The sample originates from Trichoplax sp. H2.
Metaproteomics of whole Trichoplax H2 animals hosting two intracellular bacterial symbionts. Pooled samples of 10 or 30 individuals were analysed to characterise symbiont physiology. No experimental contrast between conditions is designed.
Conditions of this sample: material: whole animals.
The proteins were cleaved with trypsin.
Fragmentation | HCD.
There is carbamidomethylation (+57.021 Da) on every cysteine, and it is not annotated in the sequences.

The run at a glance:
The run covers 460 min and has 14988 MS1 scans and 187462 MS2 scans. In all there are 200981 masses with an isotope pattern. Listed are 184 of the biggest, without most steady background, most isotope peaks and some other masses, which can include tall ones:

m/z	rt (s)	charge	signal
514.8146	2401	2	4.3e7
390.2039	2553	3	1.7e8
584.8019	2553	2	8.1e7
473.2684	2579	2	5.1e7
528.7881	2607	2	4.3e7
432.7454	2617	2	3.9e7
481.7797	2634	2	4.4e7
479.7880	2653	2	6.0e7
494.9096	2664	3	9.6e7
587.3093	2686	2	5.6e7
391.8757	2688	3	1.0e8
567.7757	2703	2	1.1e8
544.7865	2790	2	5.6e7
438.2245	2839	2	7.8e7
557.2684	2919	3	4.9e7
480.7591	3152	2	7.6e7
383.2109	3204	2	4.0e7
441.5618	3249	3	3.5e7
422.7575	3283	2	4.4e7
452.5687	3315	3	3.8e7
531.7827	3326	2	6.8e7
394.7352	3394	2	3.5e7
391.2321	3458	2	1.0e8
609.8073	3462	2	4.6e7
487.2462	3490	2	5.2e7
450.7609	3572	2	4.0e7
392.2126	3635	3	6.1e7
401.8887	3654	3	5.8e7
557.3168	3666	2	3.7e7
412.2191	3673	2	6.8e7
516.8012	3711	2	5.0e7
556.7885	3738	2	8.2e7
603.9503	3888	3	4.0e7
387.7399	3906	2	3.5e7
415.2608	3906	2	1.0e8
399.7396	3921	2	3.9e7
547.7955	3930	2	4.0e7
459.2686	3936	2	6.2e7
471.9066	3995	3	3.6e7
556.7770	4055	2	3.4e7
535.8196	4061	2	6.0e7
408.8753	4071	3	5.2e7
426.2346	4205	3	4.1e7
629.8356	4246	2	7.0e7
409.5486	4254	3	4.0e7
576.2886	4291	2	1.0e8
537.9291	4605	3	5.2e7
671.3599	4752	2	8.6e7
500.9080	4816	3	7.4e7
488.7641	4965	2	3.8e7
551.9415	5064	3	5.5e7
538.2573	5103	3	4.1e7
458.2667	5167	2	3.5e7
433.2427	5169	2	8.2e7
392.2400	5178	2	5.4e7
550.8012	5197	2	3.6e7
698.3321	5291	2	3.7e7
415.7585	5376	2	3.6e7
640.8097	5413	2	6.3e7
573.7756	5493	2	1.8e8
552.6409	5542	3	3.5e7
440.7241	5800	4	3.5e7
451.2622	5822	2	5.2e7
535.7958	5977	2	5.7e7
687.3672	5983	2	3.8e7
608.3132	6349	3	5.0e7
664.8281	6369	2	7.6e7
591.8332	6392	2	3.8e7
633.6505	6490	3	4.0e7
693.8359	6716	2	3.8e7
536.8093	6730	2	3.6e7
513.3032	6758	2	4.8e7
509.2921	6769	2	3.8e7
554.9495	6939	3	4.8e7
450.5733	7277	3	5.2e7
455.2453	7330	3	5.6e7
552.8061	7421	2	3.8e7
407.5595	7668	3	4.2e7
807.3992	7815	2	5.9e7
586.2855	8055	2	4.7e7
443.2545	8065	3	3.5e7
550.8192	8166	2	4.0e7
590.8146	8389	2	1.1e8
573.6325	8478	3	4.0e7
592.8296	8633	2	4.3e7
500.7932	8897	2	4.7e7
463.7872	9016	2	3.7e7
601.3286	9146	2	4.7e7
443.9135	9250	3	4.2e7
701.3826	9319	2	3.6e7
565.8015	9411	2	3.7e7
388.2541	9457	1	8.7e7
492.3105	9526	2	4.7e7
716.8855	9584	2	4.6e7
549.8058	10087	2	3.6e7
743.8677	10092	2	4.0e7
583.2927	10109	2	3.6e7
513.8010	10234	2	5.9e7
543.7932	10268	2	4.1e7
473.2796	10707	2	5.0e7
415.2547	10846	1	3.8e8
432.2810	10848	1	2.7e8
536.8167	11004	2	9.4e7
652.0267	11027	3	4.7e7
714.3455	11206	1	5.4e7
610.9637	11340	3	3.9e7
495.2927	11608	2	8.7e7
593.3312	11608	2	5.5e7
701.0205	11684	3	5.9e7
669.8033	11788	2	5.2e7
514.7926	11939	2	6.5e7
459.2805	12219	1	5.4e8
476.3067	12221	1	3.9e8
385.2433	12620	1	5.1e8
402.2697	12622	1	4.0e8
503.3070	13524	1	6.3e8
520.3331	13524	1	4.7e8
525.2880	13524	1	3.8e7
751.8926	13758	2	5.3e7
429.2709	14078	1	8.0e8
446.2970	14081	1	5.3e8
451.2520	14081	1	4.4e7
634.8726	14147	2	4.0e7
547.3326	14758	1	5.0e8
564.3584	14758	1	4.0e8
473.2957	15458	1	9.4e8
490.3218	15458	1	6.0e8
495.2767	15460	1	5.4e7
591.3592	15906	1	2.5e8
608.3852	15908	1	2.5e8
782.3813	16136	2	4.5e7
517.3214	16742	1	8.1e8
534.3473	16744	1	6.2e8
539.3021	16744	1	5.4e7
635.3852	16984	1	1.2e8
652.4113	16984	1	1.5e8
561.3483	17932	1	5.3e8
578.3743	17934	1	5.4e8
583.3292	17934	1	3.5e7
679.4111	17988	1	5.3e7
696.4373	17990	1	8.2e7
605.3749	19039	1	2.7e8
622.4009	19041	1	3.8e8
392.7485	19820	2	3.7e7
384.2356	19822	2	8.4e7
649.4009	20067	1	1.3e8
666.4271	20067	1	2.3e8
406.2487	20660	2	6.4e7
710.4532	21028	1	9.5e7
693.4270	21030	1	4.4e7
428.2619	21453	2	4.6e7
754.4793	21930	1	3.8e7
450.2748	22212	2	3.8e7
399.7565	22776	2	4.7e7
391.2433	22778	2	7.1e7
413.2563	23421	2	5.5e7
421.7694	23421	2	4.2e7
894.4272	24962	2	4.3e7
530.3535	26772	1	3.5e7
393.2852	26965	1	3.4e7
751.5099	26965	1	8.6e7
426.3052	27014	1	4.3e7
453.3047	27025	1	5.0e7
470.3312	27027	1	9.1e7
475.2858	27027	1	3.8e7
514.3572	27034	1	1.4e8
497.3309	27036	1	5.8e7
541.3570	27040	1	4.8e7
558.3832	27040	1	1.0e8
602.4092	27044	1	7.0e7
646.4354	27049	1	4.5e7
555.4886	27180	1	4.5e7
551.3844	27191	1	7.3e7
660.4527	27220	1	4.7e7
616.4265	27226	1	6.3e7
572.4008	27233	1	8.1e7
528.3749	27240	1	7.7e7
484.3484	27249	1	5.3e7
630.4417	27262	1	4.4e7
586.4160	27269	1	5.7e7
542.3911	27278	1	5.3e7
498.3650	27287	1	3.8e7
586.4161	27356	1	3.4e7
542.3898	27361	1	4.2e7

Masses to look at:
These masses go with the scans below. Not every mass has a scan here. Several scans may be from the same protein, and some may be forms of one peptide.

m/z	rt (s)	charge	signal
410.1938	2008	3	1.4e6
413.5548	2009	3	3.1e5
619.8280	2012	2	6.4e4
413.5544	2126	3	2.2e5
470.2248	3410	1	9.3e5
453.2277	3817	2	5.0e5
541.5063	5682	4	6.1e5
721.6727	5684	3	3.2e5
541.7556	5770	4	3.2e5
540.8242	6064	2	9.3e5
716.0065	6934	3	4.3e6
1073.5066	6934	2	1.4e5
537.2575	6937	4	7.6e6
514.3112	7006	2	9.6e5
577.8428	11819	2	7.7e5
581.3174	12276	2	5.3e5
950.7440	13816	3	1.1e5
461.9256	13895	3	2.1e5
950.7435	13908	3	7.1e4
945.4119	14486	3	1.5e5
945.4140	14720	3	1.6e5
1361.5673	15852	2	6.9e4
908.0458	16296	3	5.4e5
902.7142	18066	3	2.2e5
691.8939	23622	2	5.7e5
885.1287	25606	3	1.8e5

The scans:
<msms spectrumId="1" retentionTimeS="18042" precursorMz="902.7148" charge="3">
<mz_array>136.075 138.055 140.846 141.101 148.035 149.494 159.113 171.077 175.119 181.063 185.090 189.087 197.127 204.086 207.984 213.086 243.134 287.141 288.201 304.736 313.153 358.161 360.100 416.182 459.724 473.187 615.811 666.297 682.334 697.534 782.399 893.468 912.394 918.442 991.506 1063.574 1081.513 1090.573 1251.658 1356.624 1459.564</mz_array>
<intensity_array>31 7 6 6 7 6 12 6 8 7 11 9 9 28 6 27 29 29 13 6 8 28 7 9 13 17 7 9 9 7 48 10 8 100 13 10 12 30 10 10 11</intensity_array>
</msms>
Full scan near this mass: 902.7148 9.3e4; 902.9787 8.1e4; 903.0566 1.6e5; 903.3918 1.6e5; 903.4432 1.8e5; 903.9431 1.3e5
Marked peaks: [(136.08, "imm. Y"), (175.12, "y_1"), (287.14, "b_2"), (288.20, "y_2"), (358.16, "int. LED"), (360.10, "int. EDD"), (416.18, "b_3"), (459.72, "y_8++"), (473.19, "int. LEDD"), (918.44, "y_8"), (1081.51, "y_9"), (1356.62, "y_12")]
Likeliest peptide: (+42.01)-MLEDDFEGGDAGASSTYPAQCSSLR [fairly confident]
Source protein: Eukaryotic translation initiation factor 5A (TRIADDRAFT_27257, B3RZU6, Trichoplax adhaerens)

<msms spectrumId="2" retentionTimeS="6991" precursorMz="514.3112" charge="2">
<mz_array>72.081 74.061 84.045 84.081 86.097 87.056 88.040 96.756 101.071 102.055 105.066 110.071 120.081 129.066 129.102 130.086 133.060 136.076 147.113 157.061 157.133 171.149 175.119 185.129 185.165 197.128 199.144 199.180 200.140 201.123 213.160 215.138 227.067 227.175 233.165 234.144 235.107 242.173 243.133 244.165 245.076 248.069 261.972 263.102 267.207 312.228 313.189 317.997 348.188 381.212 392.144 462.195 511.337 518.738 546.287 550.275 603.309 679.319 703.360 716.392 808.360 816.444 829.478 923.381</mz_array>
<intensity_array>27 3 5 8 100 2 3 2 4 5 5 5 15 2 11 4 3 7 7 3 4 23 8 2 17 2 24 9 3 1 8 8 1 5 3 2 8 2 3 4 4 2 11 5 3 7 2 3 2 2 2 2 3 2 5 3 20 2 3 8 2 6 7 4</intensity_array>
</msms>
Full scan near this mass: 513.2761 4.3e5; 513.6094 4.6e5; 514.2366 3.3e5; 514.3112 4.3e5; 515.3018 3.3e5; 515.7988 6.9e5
Marked peaks: [(72.08, "imm. V"), (74.06, "imm. T"), (84.08, "imm. K-NH3"), (86.10, "imm. L/I"), (129.10, "y_1-H2O"), (130.09, "y_1-NH3"), (147.11, "y_1"), (171.15, "a_2"), (185.17, "int. VL-CO"), (199.14, "b_2"), (199.18, "int. LL-CO"), (213.16, "int. VL"), (227.18, "int. LL"), (312.23, "b_3"), (348.19, "y_4"), (546.29, "y_6"), (603.31, "y_7"), (716.39, "y_8"), (829.48, "y_9")]
Likeliest peptide: VVLLGPTGSGK [confident]
Source protein: Adenylate kinase (TRIADDRAFT_53152, B3RNF9, Trichoplax adhaerens)
Probably co-isolated: IEDFIDEESCKR/3 at m/z 514.24, with y_1 175.12, b_2 243.13, y_4 550.28, y_5 679.32, y_6 808.36, y_7 923.38

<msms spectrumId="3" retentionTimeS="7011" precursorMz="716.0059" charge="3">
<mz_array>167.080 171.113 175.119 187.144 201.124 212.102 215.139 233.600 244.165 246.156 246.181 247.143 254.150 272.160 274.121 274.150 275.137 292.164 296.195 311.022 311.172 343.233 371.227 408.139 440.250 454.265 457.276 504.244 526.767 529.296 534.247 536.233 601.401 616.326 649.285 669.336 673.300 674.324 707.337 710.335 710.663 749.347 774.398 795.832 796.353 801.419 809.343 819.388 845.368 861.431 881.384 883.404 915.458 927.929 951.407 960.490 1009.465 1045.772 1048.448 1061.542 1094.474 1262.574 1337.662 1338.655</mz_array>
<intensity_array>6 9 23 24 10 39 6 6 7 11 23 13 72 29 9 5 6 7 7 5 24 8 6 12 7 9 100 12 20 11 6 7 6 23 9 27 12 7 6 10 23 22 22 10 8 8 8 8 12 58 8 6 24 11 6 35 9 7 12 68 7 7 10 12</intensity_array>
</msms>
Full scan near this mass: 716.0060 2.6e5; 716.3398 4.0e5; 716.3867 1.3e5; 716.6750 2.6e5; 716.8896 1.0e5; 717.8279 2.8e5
Marked peaks: [(246.18, "y_2"), (274.15, "b_2-H2O"), (275.14, "b_2-NH3"), (292.16, "b_2"), (311.17, "int. NVP"), (408.14, "int. YED"), (440.25, "y_4-NH3"), (457.28, "y_4"), (526.77, "y_9++"), (536.23, "b_4"), (669.34, "y_12++"), (673.30, "b_11++"), (710.34, "precursor-NH3+++"), (710.66, "precursor-NH3+++ isotope"), (749.35, "y_13++"), (795.83, "b_13++"), (801.42, "y_7"), (809.34, "b_6"), (845.37, "b_14++"), (915.46, "y_8"), (927.93, "y_16++"), (1009.47, "y_17++"), (1094.47, "b_9"), (1337.66, "y_12"), (1338.66, "y_12 isotope")]
Likeliest peptide: KYEDICPSTHNMNVPNVK [confident]
Source protein: Eukaryotic translation initiation factor 5A (TRIADDRAFT_27257, B3RZU6, Trichoplax adhaerens)

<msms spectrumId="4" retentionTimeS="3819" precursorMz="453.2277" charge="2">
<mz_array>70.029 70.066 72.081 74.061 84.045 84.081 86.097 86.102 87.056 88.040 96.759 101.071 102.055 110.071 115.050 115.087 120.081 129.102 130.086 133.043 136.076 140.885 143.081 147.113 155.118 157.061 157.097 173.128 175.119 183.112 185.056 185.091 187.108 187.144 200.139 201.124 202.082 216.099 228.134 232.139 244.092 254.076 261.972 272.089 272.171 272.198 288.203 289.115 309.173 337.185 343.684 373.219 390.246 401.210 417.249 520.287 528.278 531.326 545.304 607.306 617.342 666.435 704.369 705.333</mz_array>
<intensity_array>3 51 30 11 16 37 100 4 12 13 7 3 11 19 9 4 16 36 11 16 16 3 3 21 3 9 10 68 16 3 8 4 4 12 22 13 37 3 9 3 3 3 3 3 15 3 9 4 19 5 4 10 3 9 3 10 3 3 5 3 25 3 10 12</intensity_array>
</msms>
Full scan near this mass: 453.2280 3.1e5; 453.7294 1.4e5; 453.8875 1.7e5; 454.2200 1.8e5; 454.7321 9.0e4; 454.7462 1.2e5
Marked peaks: [(70.07, "imm. P"), (74.06, "imm. T"), (87.06, "imm. N"), (120.08, "imm. F"), (175.12, "y_1"), (185.06, "b_2-NH3"), (202.08, "b_2"), (272.09, "b_3-NH3"), (272.17, "y_2"), (289.12, "b_3"), (309.17, "y_5++"), (343.68, "y_6-H2O++"), (373.22, "y_3"), (520.29, "y_4"), (617.34, "y_5"), (704.37, "y_6")]
Likeliest peptide: SNSPFTPR [confident]
Source protein: Adenylate kinase (TRIADDRAFT_53152, B3RNF9, Trichoplax adhaerens)

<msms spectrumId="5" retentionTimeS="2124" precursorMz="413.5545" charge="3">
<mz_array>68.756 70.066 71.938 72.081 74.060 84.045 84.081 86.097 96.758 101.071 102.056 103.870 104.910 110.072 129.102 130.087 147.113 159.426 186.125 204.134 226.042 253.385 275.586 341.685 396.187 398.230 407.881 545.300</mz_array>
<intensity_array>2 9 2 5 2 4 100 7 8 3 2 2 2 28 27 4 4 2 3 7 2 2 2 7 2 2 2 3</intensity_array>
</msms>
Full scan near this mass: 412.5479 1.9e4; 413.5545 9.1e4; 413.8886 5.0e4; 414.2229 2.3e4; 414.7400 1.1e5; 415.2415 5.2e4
Marked peaks: [(72.08, "imm. V"), (74.06, "y_1++"), (84.05, "imm. E-H2O"), (84.08, "imm. K-NH3"), (86.10, "imm. L/I"), (101.07, "imm. Q"), (102.06, "imm. E"), (110.07, "imm. H"), (129.10, "y_1-H2O"), (130.09, "y_1-NH3"), (147.11, "y_1"), (186.13, "y_2-H2O"), (204.13, "y_2"), (341.69, "y_6++"), (396.19, "b_7-NH3++"), (398.23, "y_7++"), (407.88, "precursor-NH3+++"), (545.30, "y_5")]
Likeliest peptide: KAEDLHNVQGK [confident]
Source protein: Transmembrane protein 120 homolog (TRIADDRAFT_59815, B3S6I3, Trichoplax adhaerens)

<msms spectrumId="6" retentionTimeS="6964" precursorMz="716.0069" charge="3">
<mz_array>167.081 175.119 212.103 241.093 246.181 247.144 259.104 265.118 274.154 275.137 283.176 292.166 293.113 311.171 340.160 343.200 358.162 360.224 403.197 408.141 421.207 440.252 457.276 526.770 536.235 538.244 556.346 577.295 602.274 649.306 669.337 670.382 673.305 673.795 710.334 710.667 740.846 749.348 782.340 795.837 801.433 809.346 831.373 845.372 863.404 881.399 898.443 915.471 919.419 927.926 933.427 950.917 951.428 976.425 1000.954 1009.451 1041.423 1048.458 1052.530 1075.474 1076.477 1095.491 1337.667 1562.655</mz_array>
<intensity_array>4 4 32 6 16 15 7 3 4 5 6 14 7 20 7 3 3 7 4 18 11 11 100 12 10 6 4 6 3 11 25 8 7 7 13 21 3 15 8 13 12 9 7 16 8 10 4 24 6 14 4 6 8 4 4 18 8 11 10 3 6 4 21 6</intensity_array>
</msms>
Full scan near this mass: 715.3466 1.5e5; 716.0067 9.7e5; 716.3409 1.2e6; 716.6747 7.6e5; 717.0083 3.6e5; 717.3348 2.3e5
Same precursor as scan 3. Shared peaks include that scan's y_7, y_8, y_9++, y_12, y_12++, y_13++, y_16++ and y_17++.
Marked peaks: [(212.10, "int. PN"), (246.18, "y_2"), (265.12, "int. YE-CO"), (274.15, "b_2-H2O"), (275.14, "b_2-NH3"), (292.17, "b_2"), (293.11, "int. YE"), (311.17, "int. NVP"), (343.20, "y_3-NH3"), (358.16, "int. EDI"), (360.22, "y_3"), (403.20, "b_3-H2O"), (408.14, "int. YED"), (421.21, "b_3"), (440.25, "y_4-NH3"), (457.28, "y_4"), (526.77, "y_9++"), (536.24, "b_4"), (556.35, "y_5"), (577.30, "y_10++"), (669.34, "y_12++"), (670.38, "y_6"), (673.31, "y_17+++"), (710.33, "precursor-NH3+++"), (710.67, "precursor-NH3+++ isotope"), (740.85, "y_13-NH3++"), (749.35, "y_13++"), (795.84, "b_13++"), (801.43, "y_7"), (809.35, "b_6"), (845.37, "b_14++"), (863.40, "y_15++"), (898.44, "y_8-NH3"), (915.47, "y_8"), (919.42, "y_16-NH3++"), (927.93, "y_16++"), (950.92, "b_16++"), (1000.95, "y_17-NH3++"), (1009.45, "y_17++"), (1052.53, "y_9"), (1076.48, "b_9-H2O"), (1337.67, "y_12")]
Likeliest peptide: KYEDICPSTHNMNVPNVK [confident]
Source protein: Eukaryotic translation initiation factor 5A (TRIADDRAFT_27257, B3RZU6, Trichoplax adhaerens)

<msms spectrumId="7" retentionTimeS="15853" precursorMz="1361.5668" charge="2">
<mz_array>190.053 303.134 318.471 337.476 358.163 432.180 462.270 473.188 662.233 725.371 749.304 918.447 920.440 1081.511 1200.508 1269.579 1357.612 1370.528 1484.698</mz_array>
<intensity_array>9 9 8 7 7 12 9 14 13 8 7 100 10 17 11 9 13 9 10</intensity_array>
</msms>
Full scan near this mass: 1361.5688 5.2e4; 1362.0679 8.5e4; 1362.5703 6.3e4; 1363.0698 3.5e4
Compared with scan 1, the neutral mass is about 16.00 Da heavier. Recurring here: that scan's y_8 and y_9. Moved by the same mass: scan 1's b_2 to 303.13, b_3 to 432.18.
Marked peaks: [(190.05, "b_1"), (303.13, "b_2"), (358.16, "int. LED"), (432.18, "b_3"), (462.27, "y_4"), (473.19, "int. LEDD"), (662.23, "b_5"), (918.45, "y_8"), (1081.51, "y_9"), (1269.58, "y_11"), (1484.70, "y_14")]
Likeliest peptide: (+42.01)-M(+15.99)LEDDFEGGDAGASSTYPAQCSSLR [fairly confident]
Source protein: Eukaryotic translation initiation factor 5A (TRIADDRAFT_27257, B3RZU6, Trichoplax adhaerens)

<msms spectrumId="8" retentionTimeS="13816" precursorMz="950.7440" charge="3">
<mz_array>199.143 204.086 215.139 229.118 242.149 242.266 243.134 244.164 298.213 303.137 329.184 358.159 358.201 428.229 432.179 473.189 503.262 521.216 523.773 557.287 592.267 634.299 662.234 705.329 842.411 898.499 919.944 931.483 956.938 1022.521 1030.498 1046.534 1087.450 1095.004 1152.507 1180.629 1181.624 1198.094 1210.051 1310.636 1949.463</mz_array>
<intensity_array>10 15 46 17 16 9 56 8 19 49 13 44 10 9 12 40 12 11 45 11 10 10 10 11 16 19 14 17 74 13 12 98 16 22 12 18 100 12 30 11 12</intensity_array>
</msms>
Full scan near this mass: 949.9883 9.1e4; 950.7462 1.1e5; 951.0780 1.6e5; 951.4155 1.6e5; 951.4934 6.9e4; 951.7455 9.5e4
Compared with scan 7, this peptide measures about 128.09 Da heavier. Recurring here: scan 7's b_2, b_3 and b_5. Moved by the same mass: scan 7's y_8 to 1046.53 (y_9 here).
Marked peaks: [(303.14, "b_2"), (358.16, "int. LED"), (432.18, "b_3"), (473.19, "int. LEDD"), (523.77, "y_9++"), (662.23, "b_5"), (842.41, "y_16++"), (931.48, "y_8-H2O"), (956.94, "y_19++"), (1046.53, "y_9"), (1095.00, "y_21++"), (1152.51, "y_22++"), (1210.05, "y_23++"), (1310.64, "y_11")]
Likeliest peptide: (+42.01)-M(+15.99)LEDDFEGGDAGASSTYPAQCSSLRK [fairly confident]
Source protein: Eukaryotic translation initiation factor 5A (TRIADDRAFT_27257, B3RZU6, Trichoplax adhaerens)

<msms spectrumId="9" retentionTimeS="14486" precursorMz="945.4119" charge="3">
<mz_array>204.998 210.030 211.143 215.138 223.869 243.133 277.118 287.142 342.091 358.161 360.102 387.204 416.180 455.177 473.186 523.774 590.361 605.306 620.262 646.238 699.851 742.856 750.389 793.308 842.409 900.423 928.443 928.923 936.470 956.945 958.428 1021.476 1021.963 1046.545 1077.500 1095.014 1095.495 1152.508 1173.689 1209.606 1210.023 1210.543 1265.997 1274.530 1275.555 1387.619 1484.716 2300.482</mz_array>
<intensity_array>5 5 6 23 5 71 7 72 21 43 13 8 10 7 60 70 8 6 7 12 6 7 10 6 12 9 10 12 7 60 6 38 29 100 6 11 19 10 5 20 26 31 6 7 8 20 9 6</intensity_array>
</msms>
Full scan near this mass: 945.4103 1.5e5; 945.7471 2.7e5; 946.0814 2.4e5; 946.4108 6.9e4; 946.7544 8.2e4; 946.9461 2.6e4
Against scan 8, this peptide measures about 16.00 Da lighter. Shared peaks include scan 8's y_9, y_9++, y_16++, y_19++, y_21++ and y_22++. Shifted by that mass: that scan's b_2 to 287.14, b_3 to 416.18, b_5 to 646.24.
Marked peaks: [(215.14, "int. LE-CO"), (243.13, "int. LE"), (277.12, "int. FE"), (287.14, "b_2"), (342.09, "int. EDD-H2O"), (358.16, "int. LED"), (360.10, "int. EDD"), (416.18, "b_3"), (473.19, "int. LEDD"), (523.77, "y_9++"), (590.36, "y_5"), (605.31, "y_10++"), (646.24, "b_5"), (742.86, "y_13++"), (750.39, "y_6"), (793.31, "b_6"), (842.41, "y_16++"), (928.44, "y_18++"), (956.95, "y_19++"), (1021.48, "y_20++"), (1046.55, "y_9"), (1095.01, "y_21++"), (1152.51, "y_22++"), (1209.61, "y_10"), (1210.02, "y_23++"), (1274.53, "y_24++"), (1484.72, "y_13")]
Likeliest peptide: (+42.01)-MLEDDFEGGDAGASSTYPAQCSSLRK [confident]
Source protein: Eukaryotic translation initiation factor 5A (TRIADDRAFT_27257, B3RZU6, Trichoplax adhaerens)

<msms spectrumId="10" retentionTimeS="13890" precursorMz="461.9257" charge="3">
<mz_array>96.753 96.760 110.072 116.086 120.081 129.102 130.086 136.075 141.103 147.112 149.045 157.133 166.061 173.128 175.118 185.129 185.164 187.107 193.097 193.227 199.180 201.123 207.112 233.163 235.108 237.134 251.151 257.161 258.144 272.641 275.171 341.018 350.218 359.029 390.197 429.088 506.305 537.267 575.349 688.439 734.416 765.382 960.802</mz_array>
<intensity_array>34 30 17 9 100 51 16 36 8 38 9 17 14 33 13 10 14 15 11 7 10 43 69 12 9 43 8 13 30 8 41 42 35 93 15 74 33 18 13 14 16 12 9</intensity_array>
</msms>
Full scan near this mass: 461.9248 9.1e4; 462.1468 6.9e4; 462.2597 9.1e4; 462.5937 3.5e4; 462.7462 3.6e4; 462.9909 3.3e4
Marked peaks: [(110.07, "imm. H"), (120.08, "imm. F"), (129.10, "y_1-H2O"), (130.09, "y_1-NH3"), (147.11, "y_1"), (237.13, "b_2"), (257.16, "y_2-H2O"), (258.14, "y_2-NH3"), (275.17, "y_2"), (350.22, "b_3"), (390.20, "y_3"), (506.31, "b_5"), (537.27, "y_4"), (734.42, "b_7"), (765.38, "y_6")]
Likeliest peptide: VHLVGIDIFN(+0.98)QK [confident]
Source protein: Eukaryotic translation initiation factor 5A (TRIADDRAFT_27257, B3RZU6, Trichoplax adhaerens)

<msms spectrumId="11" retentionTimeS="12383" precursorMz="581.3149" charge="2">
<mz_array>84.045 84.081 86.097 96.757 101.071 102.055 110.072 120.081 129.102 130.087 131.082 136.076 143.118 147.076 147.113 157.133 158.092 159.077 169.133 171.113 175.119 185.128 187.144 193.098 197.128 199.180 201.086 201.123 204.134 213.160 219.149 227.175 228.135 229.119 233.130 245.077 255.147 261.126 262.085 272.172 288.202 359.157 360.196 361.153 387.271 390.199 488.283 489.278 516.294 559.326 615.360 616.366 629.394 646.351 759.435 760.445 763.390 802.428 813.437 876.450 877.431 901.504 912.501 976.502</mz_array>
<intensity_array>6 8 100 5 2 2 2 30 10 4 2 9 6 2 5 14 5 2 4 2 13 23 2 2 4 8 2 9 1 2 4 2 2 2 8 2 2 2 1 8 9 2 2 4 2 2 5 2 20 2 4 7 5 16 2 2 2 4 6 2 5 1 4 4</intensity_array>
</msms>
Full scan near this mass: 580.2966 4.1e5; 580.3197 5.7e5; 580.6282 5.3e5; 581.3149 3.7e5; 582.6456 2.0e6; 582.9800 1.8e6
Marked peaks: [(84.08, "imm. K-NH3"), (86.10, "imm. L/I"), (129.10, "y_1-H2O"), (130.09, "y_1-NH3"), (147.11, "y_1"), (197.13, "b_2-CH4SO"), (204.13, "y_2"), (233.13, "a_2"), (261.13, "b_2"), (360.20, "b_3"), (390.20, "y_4"), (616.37, "y_6"), (802.43, "y_8"), (901.50, "y_9")]
Likeliest peptide: M(+15.99)LVDALLADGK [tentative]
Source protein: Thymidylate kinase (TRIADDRAFT_32784, B3SBN8, Trichoplax adhaerens), if the peptide is right

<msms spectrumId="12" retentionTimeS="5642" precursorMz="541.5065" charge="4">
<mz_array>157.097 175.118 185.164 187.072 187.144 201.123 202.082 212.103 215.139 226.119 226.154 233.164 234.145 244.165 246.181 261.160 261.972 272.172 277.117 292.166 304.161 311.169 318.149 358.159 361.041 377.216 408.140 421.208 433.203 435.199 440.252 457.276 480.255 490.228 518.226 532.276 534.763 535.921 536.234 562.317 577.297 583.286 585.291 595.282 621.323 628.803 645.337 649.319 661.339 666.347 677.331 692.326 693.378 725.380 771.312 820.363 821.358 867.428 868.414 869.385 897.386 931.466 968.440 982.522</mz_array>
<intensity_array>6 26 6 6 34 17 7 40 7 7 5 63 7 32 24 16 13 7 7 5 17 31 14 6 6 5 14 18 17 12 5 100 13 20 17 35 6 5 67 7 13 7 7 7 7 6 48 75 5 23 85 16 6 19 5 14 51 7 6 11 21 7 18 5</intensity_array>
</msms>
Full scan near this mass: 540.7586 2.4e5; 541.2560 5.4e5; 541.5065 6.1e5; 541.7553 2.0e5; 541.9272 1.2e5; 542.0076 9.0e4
Marked peaks: [(246.18, "y_2"), (292.17, "b_2"), (311.17, "int. NVP"), (358.16, "int. EDI"), (408.14, "int. YED"), (421.21, "b_3"), (440.25, "y_4-NH3"), (457.28, "y_4"), (518.23, "b_4-H2O"), (534.76, "y_9++"), (536.23, "b_4"), (585.29, "y_10++"), (621.32, "a_5"), (628.80, "y_11++"), (645.34, "y_12-CH4SO++"), (649.32, "b_5"), (677.33, "y_12++"), (931.47, "y_8")]
Likeliest peptide: KYEDICPSTHNM(+15.99)NVPNVK with an M+1 precursor [confident]
Source protein: Eukaryotic translation initiation factor 5A (TRIADDRAFT_27257, B3RZU6, Trichoplax adhaerens)

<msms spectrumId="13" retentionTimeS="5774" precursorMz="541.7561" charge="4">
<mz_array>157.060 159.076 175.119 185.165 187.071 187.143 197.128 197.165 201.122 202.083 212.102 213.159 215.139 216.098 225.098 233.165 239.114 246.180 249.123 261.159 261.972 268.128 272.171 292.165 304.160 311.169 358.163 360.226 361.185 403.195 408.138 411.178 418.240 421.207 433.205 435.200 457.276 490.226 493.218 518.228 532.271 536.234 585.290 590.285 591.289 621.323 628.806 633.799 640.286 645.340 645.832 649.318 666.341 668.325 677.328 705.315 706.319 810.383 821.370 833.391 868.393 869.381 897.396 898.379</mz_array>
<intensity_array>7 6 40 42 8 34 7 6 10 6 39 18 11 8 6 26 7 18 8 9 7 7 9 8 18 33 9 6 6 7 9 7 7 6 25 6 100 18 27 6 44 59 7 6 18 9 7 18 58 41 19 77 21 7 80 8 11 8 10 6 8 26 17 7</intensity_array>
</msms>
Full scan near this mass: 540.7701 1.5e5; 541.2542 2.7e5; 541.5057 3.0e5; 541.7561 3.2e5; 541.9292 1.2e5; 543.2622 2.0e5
Marked peaks: [(246.18, "y_2"), (292.17, "b_2"), (311.17, "int. NVP"), (358.16, "int. EDI"), (360.23, "y_3"), (403.20, "b_3-H2O"), (408.14, "int. YED"), (421.21, "b_3"), (457.28, "y_4"), (518.23, "b_4-H2O"), (536.23, "b_4"), (585.29, "y_10++"), (621.32, "a_5"), (628.81, "y_11++"), (649.32, "b_5"), (668.33, "y_12-H2O++"), (677.33, "y_12++")]
Likeliest peptide: KYEDICPSTHNM(+15.99)NVPNVK with an M+2 precursor [confident]
Source protein: Eukaryotic translation initiation factor 5A (TRIADDRAFT_27257, B3RZU6, Trichoplax adhaerens)

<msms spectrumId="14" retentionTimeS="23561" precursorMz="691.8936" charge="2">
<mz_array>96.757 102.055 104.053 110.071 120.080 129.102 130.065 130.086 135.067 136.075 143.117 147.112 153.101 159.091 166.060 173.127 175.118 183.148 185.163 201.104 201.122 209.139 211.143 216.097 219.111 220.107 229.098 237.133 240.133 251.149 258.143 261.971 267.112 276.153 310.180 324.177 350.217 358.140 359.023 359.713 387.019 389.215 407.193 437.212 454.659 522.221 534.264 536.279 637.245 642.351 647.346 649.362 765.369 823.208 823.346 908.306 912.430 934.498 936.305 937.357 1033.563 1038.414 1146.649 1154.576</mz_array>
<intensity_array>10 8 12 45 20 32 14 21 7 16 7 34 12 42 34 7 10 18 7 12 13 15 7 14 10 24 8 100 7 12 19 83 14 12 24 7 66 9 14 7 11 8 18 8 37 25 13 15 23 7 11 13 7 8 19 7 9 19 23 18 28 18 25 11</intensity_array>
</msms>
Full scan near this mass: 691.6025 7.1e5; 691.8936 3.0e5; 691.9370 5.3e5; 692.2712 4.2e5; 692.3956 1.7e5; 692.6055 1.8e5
Compared with scan 10, this peptide measures about 0.98 Da lighter. Shared peaks include that scan's b_2, b_3 and y_1. Shifted by that mass: scan 10's y_3 to 389.22, y_4 to 536.28.
Marked peaks: [(110.07, "imm. H"), (120.08, "imm. F"), (129.10, "y_1-H2O"), (130.09, "y_1-NH3"), (147.11, "y_1"), (209.14, "a_2"), (237.13, "b_2"), (258.14, "y_2-NH3"), (350.22, "b_3"), (389.22, "y_3"), (536.28, "y_4"), (642.35, "y_11++"), (649.36, "y_5"), (934.50, "y_8"), (1033.56, "y_9"), (1146.65, "y_10")]
Likeliest peptide: VHLVGIDIFNQK [confident]
Source protein: Eukaryotic translation initiation factor 5A (TRIADDRAFT_27257, B3RZU6, Trichoplax adhaerens)

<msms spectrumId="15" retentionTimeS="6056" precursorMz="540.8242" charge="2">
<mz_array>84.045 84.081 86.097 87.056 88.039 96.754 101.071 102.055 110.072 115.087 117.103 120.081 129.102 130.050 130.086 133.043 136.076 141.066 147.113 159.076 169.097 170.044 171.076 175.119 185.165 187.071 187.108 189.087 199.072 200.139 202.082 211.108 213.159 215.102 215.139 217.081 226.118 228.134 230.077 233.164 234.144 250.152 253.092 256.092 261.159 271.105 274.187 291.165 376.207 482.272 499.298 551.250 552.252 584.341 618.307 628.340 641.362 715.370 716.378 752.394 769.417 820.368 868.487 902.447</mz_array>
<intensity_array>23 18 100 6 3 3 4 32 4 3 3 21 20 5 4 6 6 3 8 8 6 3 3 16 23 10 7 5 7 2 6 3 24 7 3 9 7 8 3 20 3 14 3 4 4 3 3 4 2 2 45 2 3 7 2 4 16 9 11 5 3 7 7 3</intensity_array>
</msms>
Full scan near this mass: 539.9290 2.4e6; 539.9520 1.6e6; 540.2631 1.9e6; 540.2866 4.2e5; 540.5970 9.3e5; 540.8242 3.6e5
Marked peaks: [(84.05, "imm. Q-NH3"), (84.08, "imm. K-NH3"), (86.10, "imm. L/I"), (101.07, "imm. Q"), (129.10, "y_1-H2O"), (130.09, "y_1-NH3"), (147.11, "y_1"), (185.17, "a_2"), (187.11, "y_2-NH3"), (213.16, "b_2"), (291.17, "y_3"), (376.21, "y_8-H2O++"), (584.34, "y_6"), (641.36, "y_7"), (752.39, "y_8-NH3"), (769.42, "y_8"), (868.49, "y_9")]
Likeliest peptide: IVVQGPPVSGK [confident]
Source protein: Adenylate kinase (TRIADDRAFT_53152, B3RNF9, Trichoplax adhaerens)

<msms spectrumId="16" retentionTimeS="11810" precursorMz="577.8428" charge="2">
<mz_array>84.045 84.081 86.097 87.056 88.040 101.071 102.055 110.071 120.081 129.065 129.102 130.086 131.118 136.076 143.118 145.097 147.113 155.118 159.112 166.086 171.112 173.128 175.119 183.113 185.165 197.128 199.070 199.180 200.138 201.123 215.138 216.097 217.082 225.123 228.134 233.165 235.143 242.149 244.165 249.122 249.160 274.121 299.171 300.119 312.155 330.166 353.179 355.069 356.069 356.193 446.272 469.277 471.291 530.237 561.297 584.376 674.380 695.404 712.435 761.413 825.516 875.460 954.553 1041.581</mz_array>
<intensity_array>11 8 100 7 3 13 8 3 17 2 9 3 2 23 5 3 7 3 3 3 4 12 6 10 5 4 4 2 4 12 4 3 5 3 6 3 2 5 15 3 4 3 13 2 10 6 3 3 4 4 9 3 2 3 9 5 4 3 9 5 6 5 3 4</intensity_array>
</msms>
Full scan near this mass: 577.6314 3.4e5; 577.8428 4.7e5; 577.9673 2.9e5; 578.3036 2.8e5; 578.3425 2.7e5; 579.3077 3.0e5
Marked peaks: [(84.05, "imm. E-H2O"), (84.08, "imm. K-NH3"), (86.10, "imm. L/I"), (87.06, "imm. N"), (101.07, "imm. Q"), (102.06, "imm. E"), (129.10, "y_1-H2O"), (130.09, "y_1-NH3"), (147.11, "y_1"), (173.13, "a_2"), (183.11, "b_2-H2O"), (199.07, "int. SE-H2O"), (200.14, "int. LN-CO"), (201.12, "b_2"), (217.08, "int. SE"), (228.13, "int. LN"), (242.15, "int. IQ"), (244.17, "y_2"), (312.16, "b_3-H2O"), (330.17, "b_3"), (356.19, "int. QLN"), (469.28, "int. IQLN"), (471.29, "y_4"), (584.38, "y_5"), (695.40, "y_6-NH3"), (712.44, "y_6"), (825.52, "y_7"), (954.55, "y_8"), (1041.58, "y_9")]
Likeliest peptide: LSEIQLNLPK [confident]
Source protein: Transmembrane protein 120 homolog (TRIADDRAFT_59815, B3S6I3, Trichoplax adhaerens)
Probably co-isolated: ICQQVNINSLDASIR/3 at m/z 577.63, with y_1 175.12, b_2 274.12, y_4 446.27, b_4 530.24, y_5 561.30, y_6 674.38, y_7 761.41, y_8 875.46

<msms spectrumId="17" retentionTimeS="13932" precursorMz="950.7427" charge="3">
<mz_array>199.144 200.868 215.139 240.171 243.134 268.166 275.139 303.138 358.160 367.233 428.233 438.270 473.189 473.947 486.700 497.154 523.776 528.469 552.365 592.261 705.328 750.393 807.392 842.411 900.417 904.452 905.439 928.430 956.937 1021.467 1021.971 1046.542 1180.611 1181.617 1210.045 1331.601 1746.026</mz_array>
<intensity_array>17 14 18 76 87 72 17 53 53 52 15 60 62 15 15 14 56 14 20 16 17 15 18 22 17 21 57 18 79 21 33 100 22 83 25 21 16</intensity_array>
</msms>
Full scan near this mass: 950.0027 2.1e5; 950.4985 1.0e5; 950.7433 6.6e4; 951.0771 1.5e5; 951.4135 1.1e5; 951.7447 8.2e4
The same precursor as scan 8, but 2 min later. The peaks in common include that scan's b_2, y_9, y_9++, y_16++ and y_19++.
Marked peaks: [(303.14, "b_2"), (358.16, "int. LED"), (473.19, "int. LEDD"), (523.78, "y_9++"), (750.39, "y_6"), (842.41, "y_16++"), (928.43, "y_18++"), (956.94, "y_19++"), (1021.47, "y_20++"), (1021.97, "y_20++ isotope"), (1046.54, "y_9")]
Likeliest peptide: (+42.01)-M(+15.99)LEDDFEGGDAGASSTYPAQCSSLRK [fairly confident]
Source protein: Eukaryotic translation initiation factor 5A (TRIADDRAFT_27257, B3RZU6, Trichoplax adhaerens)

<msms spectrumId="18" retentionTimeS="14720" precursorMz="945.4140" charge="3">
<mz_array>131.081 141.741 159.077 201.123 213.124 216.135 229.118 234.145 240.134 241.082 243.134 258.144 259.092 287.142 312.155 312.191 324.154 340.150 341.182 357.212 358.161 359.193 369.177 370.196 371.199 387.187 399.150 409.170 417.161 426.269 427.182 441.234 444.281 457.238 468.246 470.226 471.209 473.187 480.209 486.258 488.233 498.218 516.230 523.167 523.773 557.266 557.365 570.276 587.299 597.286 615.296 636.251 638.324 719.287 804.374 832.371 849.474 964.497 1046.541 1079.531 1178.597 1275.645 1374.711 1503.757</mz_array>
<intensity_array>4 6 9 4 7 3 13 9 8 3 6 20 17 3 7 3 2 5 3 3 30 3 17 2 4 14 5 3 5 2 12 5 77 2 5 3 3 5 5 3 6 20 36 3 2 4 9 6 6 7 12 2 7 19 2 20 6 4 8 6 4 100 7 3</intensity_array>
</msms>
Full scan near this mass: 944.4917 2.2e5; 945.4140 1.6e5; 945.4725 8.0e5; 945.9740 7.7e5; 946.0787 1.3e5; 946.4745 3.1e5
The same precursor as scan 9, but 4 min later. Shared peaks include scan 9's b_2, y_9 and y_9++.
Marked peaks: [(287.14, "b_2"), (523.77, "y_9++"), (1046.54, "y_9")]
Likeliest peptide: (+42.01)-MLEDDFEGGDAGASSTYPAQCSSLRK [tentative]
Source protein: Eukaryotic translation initiation factor 5A (TRIADDRAFT_27257, B3RZU6, Trichoplax adhaerens), if the peptide is right
Probably co-isolated: SAVEEVPVDDYEIPLSK/2 at m/z 945.47, with b_2 159.08, y_2 234.15, b_3 258.14, b_4 387.19, y_4 444.28, b_5 516.23, y_5 557.37, b_6 615.30, y_7 849.47, y_8 964.50, y_9 1079.53, y_10 1178.60, y_11 1275.65, y_12 1374.71, y_13 1503.76

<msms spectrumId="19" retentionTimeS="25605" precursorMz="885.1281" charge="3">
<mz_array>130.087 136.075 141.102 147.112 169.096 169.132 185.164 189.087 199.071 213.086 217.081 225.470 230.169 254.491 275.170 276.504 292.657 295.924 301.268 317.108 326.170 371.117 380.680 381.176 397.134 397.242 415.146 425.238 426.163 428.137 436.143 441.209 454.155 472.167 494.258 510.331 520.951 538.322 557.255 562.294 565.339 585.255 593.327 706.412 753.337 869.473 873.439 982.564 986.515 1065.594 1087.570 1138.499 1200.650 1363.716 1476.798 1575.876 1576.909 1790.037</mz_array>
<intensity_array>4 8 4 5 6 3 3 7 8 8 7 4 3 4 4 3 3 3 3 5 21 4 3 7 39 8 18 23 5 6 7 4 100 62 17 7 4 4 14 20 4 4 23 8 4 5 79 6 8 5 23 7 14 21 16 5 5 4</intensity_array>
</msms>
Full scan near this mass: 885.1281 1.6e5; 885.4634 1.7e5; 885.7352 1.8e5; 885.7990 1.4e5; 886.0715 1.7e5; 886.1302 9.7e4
Marked peaks: [(136.08, "imm. Y"), (141.10, "int. PA-CO"), (169.10, "int. PA"), (189.09, "int. TS"), (199.07, "b_2"), (213.09, "int. PD"), (217.08, "int. DT"), (326.17, "int. PDL"), (381.18, "int. PAPD"), (397.13, "b_4-H2O"), (415.15, "b_4"), (425.24, "int. PDLV"), (454.16, "b_5-H2O"), (472.17, "b_5"), (494.26, "int. PAPDL"), (538.32, "int. PDLVI"), (557.26, "a_6"), (562.29, "y_5"), (585.26, "b_6"), (593.33, "int. PAPDLV"), (753.34, "b_8"), (873.44, "y_8"), (986.52, "y_9"), (1087.57, "y_10"), (1200.65, "y_11"), (1363.72, "y_12"), (1476.80, "y_13"), (1575.88, "y_14")]
Likeliest peptide: (-17.03)-QSDTGIPAPDLVIYLTLPVDQATSR [confident]
Source protein: Thymidylate kinase (TRIADDRAFT_32784, B3SBN8, Trichoplax adhaerens)

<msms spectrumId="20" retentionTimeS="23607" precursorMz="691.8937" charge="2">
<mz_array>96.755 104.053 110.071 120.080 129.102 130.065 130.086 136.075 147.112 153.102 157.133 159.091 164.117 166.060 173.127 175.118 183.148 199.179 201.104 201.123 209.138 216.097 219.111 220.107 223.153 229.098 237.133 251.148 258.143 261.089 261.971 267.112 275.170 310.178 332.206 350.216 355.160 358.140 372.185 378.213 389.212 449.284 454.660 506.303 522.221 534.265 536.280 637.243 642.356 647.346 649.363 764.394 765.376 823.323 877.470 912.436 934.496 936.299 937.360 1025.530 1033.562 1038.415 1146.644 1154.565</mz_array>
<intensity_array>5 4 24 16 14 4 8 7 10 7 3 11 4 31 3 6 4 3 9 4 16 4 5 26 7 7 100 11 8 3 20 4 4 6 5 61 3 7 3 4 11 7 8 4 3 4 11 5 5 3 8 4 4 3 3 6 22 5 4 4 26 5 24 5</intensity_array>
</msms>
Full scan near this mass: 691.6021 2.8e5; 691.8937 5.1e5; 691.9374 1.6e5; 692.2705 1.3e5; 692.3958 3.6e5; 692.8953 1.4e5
Same precursor as scan 14. Shared peaks include that scan's y_1, y_3, y_4, y_5, y_8, y_9, y_10 and y_11++.
Marked peaks: [(110.07, "imm. H"), (120.08, "imm. F"), (129.10, "y_1-H2O"), (130.09, "y_1-NH3"), (147.11, "y_1"), (209.14, "a_2"), (223.15, "int. HL-CO"), (237.13, "b_2"), (251.15, "int. HL"), (258.14, "y_2-NH3"), (275.17, "y_2"), (332.21, "b_3-H2O"), (350.22, "b_3"), (372.19, "y_3-NH3"), (389.21, "y_3"), (449.28, "b_4"), (506.30, "b_5"), (536.28, "y_4"), (642.36, "y_11++"), (649.36, "y_5"), (764.39, "y_6"), (877.47, "y_7"), (934.50, "y_8"), (1033.56, "y_9"), (1146.64, "y_10")]
Likeliest peptide: VHLVGIDIFNQK [confident]
Source protein: Eukaryotic translation initiation factor 5A (TRIADDRAFT_27257, B3RZU6, Trichoplax adhaerens)

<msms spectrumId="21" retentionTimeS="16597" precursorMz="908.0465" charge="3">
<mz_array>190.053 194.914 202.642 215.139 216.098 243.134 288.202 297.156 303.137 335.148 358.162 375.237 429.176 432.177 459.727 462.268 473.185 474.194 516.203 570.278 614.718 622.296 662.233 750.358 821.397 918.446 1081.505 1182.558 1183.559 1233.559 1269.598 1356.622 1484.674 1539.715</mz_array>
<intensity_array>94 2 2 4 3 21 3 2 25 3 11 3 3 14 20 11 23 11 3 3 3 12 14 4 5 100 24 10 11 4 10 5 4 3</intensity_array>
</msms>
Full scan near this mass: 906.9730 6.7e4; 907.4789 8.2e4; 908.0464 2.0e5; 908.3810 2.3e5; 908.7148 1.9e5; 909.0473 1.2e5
The same neutral mass as scan 7, in a different charge state, but 12 min later. Recurring here: that scan's b_2, b_3, b_5, y_4, y_8, y_9, y_11 and y_14.
Marked peaks: [(190.05, "b_1"), (215.14, "int. LE-CO"), (216.10, "int. GAS"), (243.13, "int. LE"), (288.20, "y_2"), (297.16, "int. PAQ"), (303.14, "b_2"), (358.16, "int. LED"), (375.24, "y_3"), (432.18, "b_3"), (459.73, "y_8++"), (462.27, "y_4"), (473.19, "int. LEDD"), (622.30, "y_5"), (662.23, "b_5"), (750.36, "y_6"), (821.40, "y_7"), (918.45, "y_8"), (1081.51, "y_9"), (1182.56, "y_10"), (1183.56, "y_10 isotope"), (1269.60, "y_11"), (1356.62, "y_12"), (1484.67, "y_14")]
Likeliest peptide: (+42.01)-M(+15.99)LEDDFEGGDAGASSTYPAQCSSLR [confident]
Source protein: Eukaryotic translation initiation factor 5A (TRIADDRAFT_27257, B3RZU6, Trichoplax adhaerens)

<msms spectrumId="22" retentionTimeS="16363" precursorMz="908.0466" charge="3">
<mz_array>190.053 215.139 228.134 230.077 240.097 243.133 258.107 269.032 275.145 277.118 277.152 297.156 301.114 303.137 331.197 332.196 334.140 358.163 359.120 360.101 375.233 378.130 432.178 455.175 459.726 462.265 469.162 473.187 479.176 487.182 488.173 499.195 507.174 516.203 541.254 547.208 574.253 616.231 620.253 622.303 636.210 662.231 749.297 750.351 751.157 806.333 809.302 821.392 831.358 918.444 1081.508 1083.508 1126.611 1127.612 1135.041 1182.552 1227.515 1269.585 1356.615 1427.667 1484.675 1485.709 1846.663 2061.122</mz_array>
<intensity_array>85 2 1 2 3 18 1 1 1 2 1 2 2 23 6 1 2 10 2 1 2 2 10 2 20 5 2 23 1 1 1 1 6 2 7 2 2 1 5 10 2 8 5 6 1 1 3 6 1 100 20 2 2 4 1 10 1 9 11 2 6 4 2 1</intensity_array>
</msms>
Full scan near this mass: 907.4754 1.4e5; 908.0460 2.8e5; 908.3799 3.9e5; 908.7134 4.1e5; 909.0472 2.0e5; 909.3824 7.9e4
The same precursor as scan 21, but 4 min earlier. The peaks in common include scan 21's y_7, y_8, y_8++, y_9, y_10, y_11, y_12 and y_14.
Marked peaks: [(190.05, "b_1"), (215.14, "int. LE-CO"), (230.08, "int. GGD"), (243.13, "int. LE"), (275.15, "a_2"), (277.12, "int. FE"), (297.16, "int. PAQ"), (301.11, "int. GGDA"), (303.14, "b_2"), (334.14, "int. FEG"), (359.12, "int. EGGD"), (360.10, "int. EDD"), (375.23, "y_3"), (378.13, "int. DDF"), (432.18, "b_3"), (459.73, "y_8++"), (462.27, "y_4"), (473.19, "int. LEDD"), (507.17, "int. EDDF"), (541.25, "y_9++"), (547.21, "b_4"), (622.30, "y_5"), (662.23, "b_5"), (750.35, "y_6"), (809.30, "b_6"), (821.39, "y_7"), (918.44, "y_8"), (1081.51, "y_9"), (1182.55, "y_10"), (1269.59, "y_11"), (1356.62, "y_12"), (1427.67, "y_13"), (1484.68, "y_14")]
Likeliest peptide: (+42.01)-M(+15.99)LEDDFEGGDAGASSTYPAQCSSLR [confident]
Source protein: Eukaryotic translation initiation factor 5A (TRIADDRAFT_27257, B3RZU6, Trichoplax adhaerens)

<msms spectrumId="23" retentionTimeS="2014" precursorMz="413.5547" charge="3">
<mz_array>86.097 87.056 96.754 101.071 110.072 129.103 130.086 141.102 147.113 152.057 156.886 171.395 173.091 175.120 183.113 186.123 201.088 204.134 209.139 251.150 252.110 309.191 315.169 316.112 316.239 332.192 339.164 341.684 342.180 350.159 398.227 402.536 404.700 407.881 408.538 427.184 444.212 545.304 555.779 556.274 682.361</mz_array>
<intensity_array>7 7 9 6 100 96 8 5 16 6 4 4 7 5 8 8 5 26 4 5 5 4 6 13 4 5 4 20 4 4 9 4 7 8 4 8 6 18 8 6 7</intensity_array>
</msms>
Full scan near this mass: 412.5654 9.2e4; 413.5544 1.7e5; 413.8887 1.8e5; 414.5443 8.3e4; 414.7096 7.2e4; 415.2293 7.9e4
Same precursor as scan 5, but 2 min earlier. The peaks in common include that scan's y_1, y_2, y_5, y_6++ and y_7++.
Marked peaks: [(86.10, "imm. L/I"), (87.06, "imm. N"), (101.07, "imm. Q"), (110.07, "imm. H"), (129.10, "y_1-H2O"), (130.09, "y_1-NH3"), (147.11, "y_1"), (173.09, "int. AE-CO"), (183.11, "b_2-NH3"), (186.12, "y_2-H2O"), (201.09, "int. AE"), (204.13, "y_2"), (251.15, "int. LH"), (252.11, "int. HN"), (315.17, "y_3-NH3"), (316.11, "int. AED"), (332.19, "y_3"), (339.16, "b_6-NH3++"), (341.68, "y_6++"), (398.23, "y_7++"), (404.70, "b_7++"), (407.88, "precursor-NH3+++"), (427.18, "b_4-NH3"), (444.21, "b_4"), (545.30, "y_5"), (555.78, "y_10++"), (682.36, "y_6")]
Likeliest peptide: KAEDLHNVQGK [confident]
Source protein: Transmembrane protein 120 homolog (TRIADDRAFT_59815, B3S6I3, Trichoplax adhaerens)

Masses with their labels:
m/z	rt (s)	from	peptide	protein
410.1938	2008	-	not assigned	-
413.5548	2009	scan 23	KAEDLHNVQGK	Transmembrane protein 120 homolog (B3S6I3)
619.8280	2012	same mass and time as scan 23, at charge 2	KAEDLHNVQGK	Transmembrane protein 120 homolog (B3S6I3)
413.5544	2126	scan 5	KAEDLHNVQGK	Transmembrane protein 120 homolog (B3S6I3)
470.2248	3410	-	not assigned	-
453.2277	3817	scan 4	SNSPFTPR	Adenylate kinase (B3RNF9)
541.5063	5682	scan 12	KYEDICPSTHNM(+15.99)NVPNVK with an M+1 precursor	Eukaryotic translation initiation factor 5A (B3RZU6)
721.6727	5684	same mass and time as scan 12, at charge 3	KYEDICPSTHNM(+15.99)NVPNVK with an M+1 precursor	Eukaryotic translation initiation factor 5A (B3RZU6)
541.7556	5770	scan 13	KYEDICPSTHNM(+15.99)NVPNVK with an M+2 precursor	Eukaryotic translation initiation factor 5A (B3RZU6)
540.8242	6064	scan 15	IVVQGPPVSGK	Adenylate kinase (B3RNF9)
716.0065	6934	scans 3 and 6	KYEDICPSTHNMNVPNVK	Eukaryotic translation initiation factor 5A (B3RZU6)
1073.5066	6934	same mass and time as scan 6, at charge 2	KYEDICPSTHNMNVPNVK	Eukaryotic translation initiation factor 5A (B3RZU6)
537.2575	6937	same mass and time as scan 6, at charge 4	KYEDICPSTHNMNVPNVK	Eukaryotic translation initiation factor 5A (B3RZU6)
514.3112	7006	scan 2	VVLLGPTGSGK	Adenylate kinase (B3RNF9)
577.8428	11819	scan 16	LSEIQLNLPK	Transmembrane protein 120 homolog (B3S6I3)
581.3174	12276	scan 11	M(+15.99)LVDALLADGK (uncertain)	Thymidylate kinase (B3SBN8), if the peptide is right
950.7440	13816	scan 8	(+42.01)-M(+15.99)LEDDFEGGDAGASSTYPAQCSSLRK	Eukaryotic translation initiation factor 5A (B3RZU6)
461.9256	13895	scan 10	VHLVGIDIFN(+0.98)QK	Eukaryotic translation initiation factor 5A (B3RZU6)
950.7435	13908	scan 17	(+42.01)-M(+15.99)LEDDFEGGDAGASSTYPAQCSSLRK	Eukaryotic translation initiation factor 5A (B3RZU6)
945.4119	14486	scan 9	(+42.01)-MLEDDFEGGDAGASSTYPAQCSSLRK	Eukaryotic translation initiation factor 5A (B3RZU6)
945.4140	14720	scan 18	(+42.01)-MLEDDFEGGDAGASSTYPAQCSSLRK (uncertain)	Eukaryotic translation initiation factor 5A (B3RZU6), if the peptide is right
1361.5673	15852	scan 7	(+42.01)-M(+15.99)LEDDFEGGDAGASSTYPAQCSSLR	Eukaryotic translation initiation factor 5A (B3RZU6)
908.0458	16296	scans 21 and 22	(+42.01)-M(+15.99)LEDDFEGGDAGASSTYPAQCSSLR	Eukaryotic translation initiation factor 5A (B3RZU6)
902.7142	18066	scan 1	(+42.01)-MLEDDFEGGDAGASSTYPAQCSSLR	Eukaryotic translation initiation factor 5A (B3RZU6)
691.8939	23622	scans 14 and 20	VHLVGIDIFNQK	Eukaryotic translation initiation factor 5A (B3RZU6)
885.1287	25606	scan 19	(-17.03)-QSDTGIPAPDLVIYLTLPVDQATSR	Thymidylate kinase (B3SBN8)

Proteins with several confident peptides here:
- Scans 1, 3, 6, 7, 8, 9, 10, 12, 13, 14, 17, 20, 21 and 22: 4 peptides of Eukaryotic translation initiation factor 5A (TRIADDRAFT_27257, B3RZU6, Trichoplax adhaerens). These scans cover residues 1-26 and 55-84 of its 153 residues. Scan 18 may belong here too.
- Scans 2, 4 and 15: 3 peptides of Adenylate kinase (TRIADDRAFT_53152, B3RNF9, Trichoplax adhaerens). These scans cover residues 60-70 and 243-261 of its 463 residues.
- Scans 5, 16 and 23: 2 peptides of Transmembrane protein 120 homolog (TRIADDRAFT_59815, B3S6I3, Trichoplax adhaerens). These scans cover residues 36-46 and 95-104 of its 235 residues.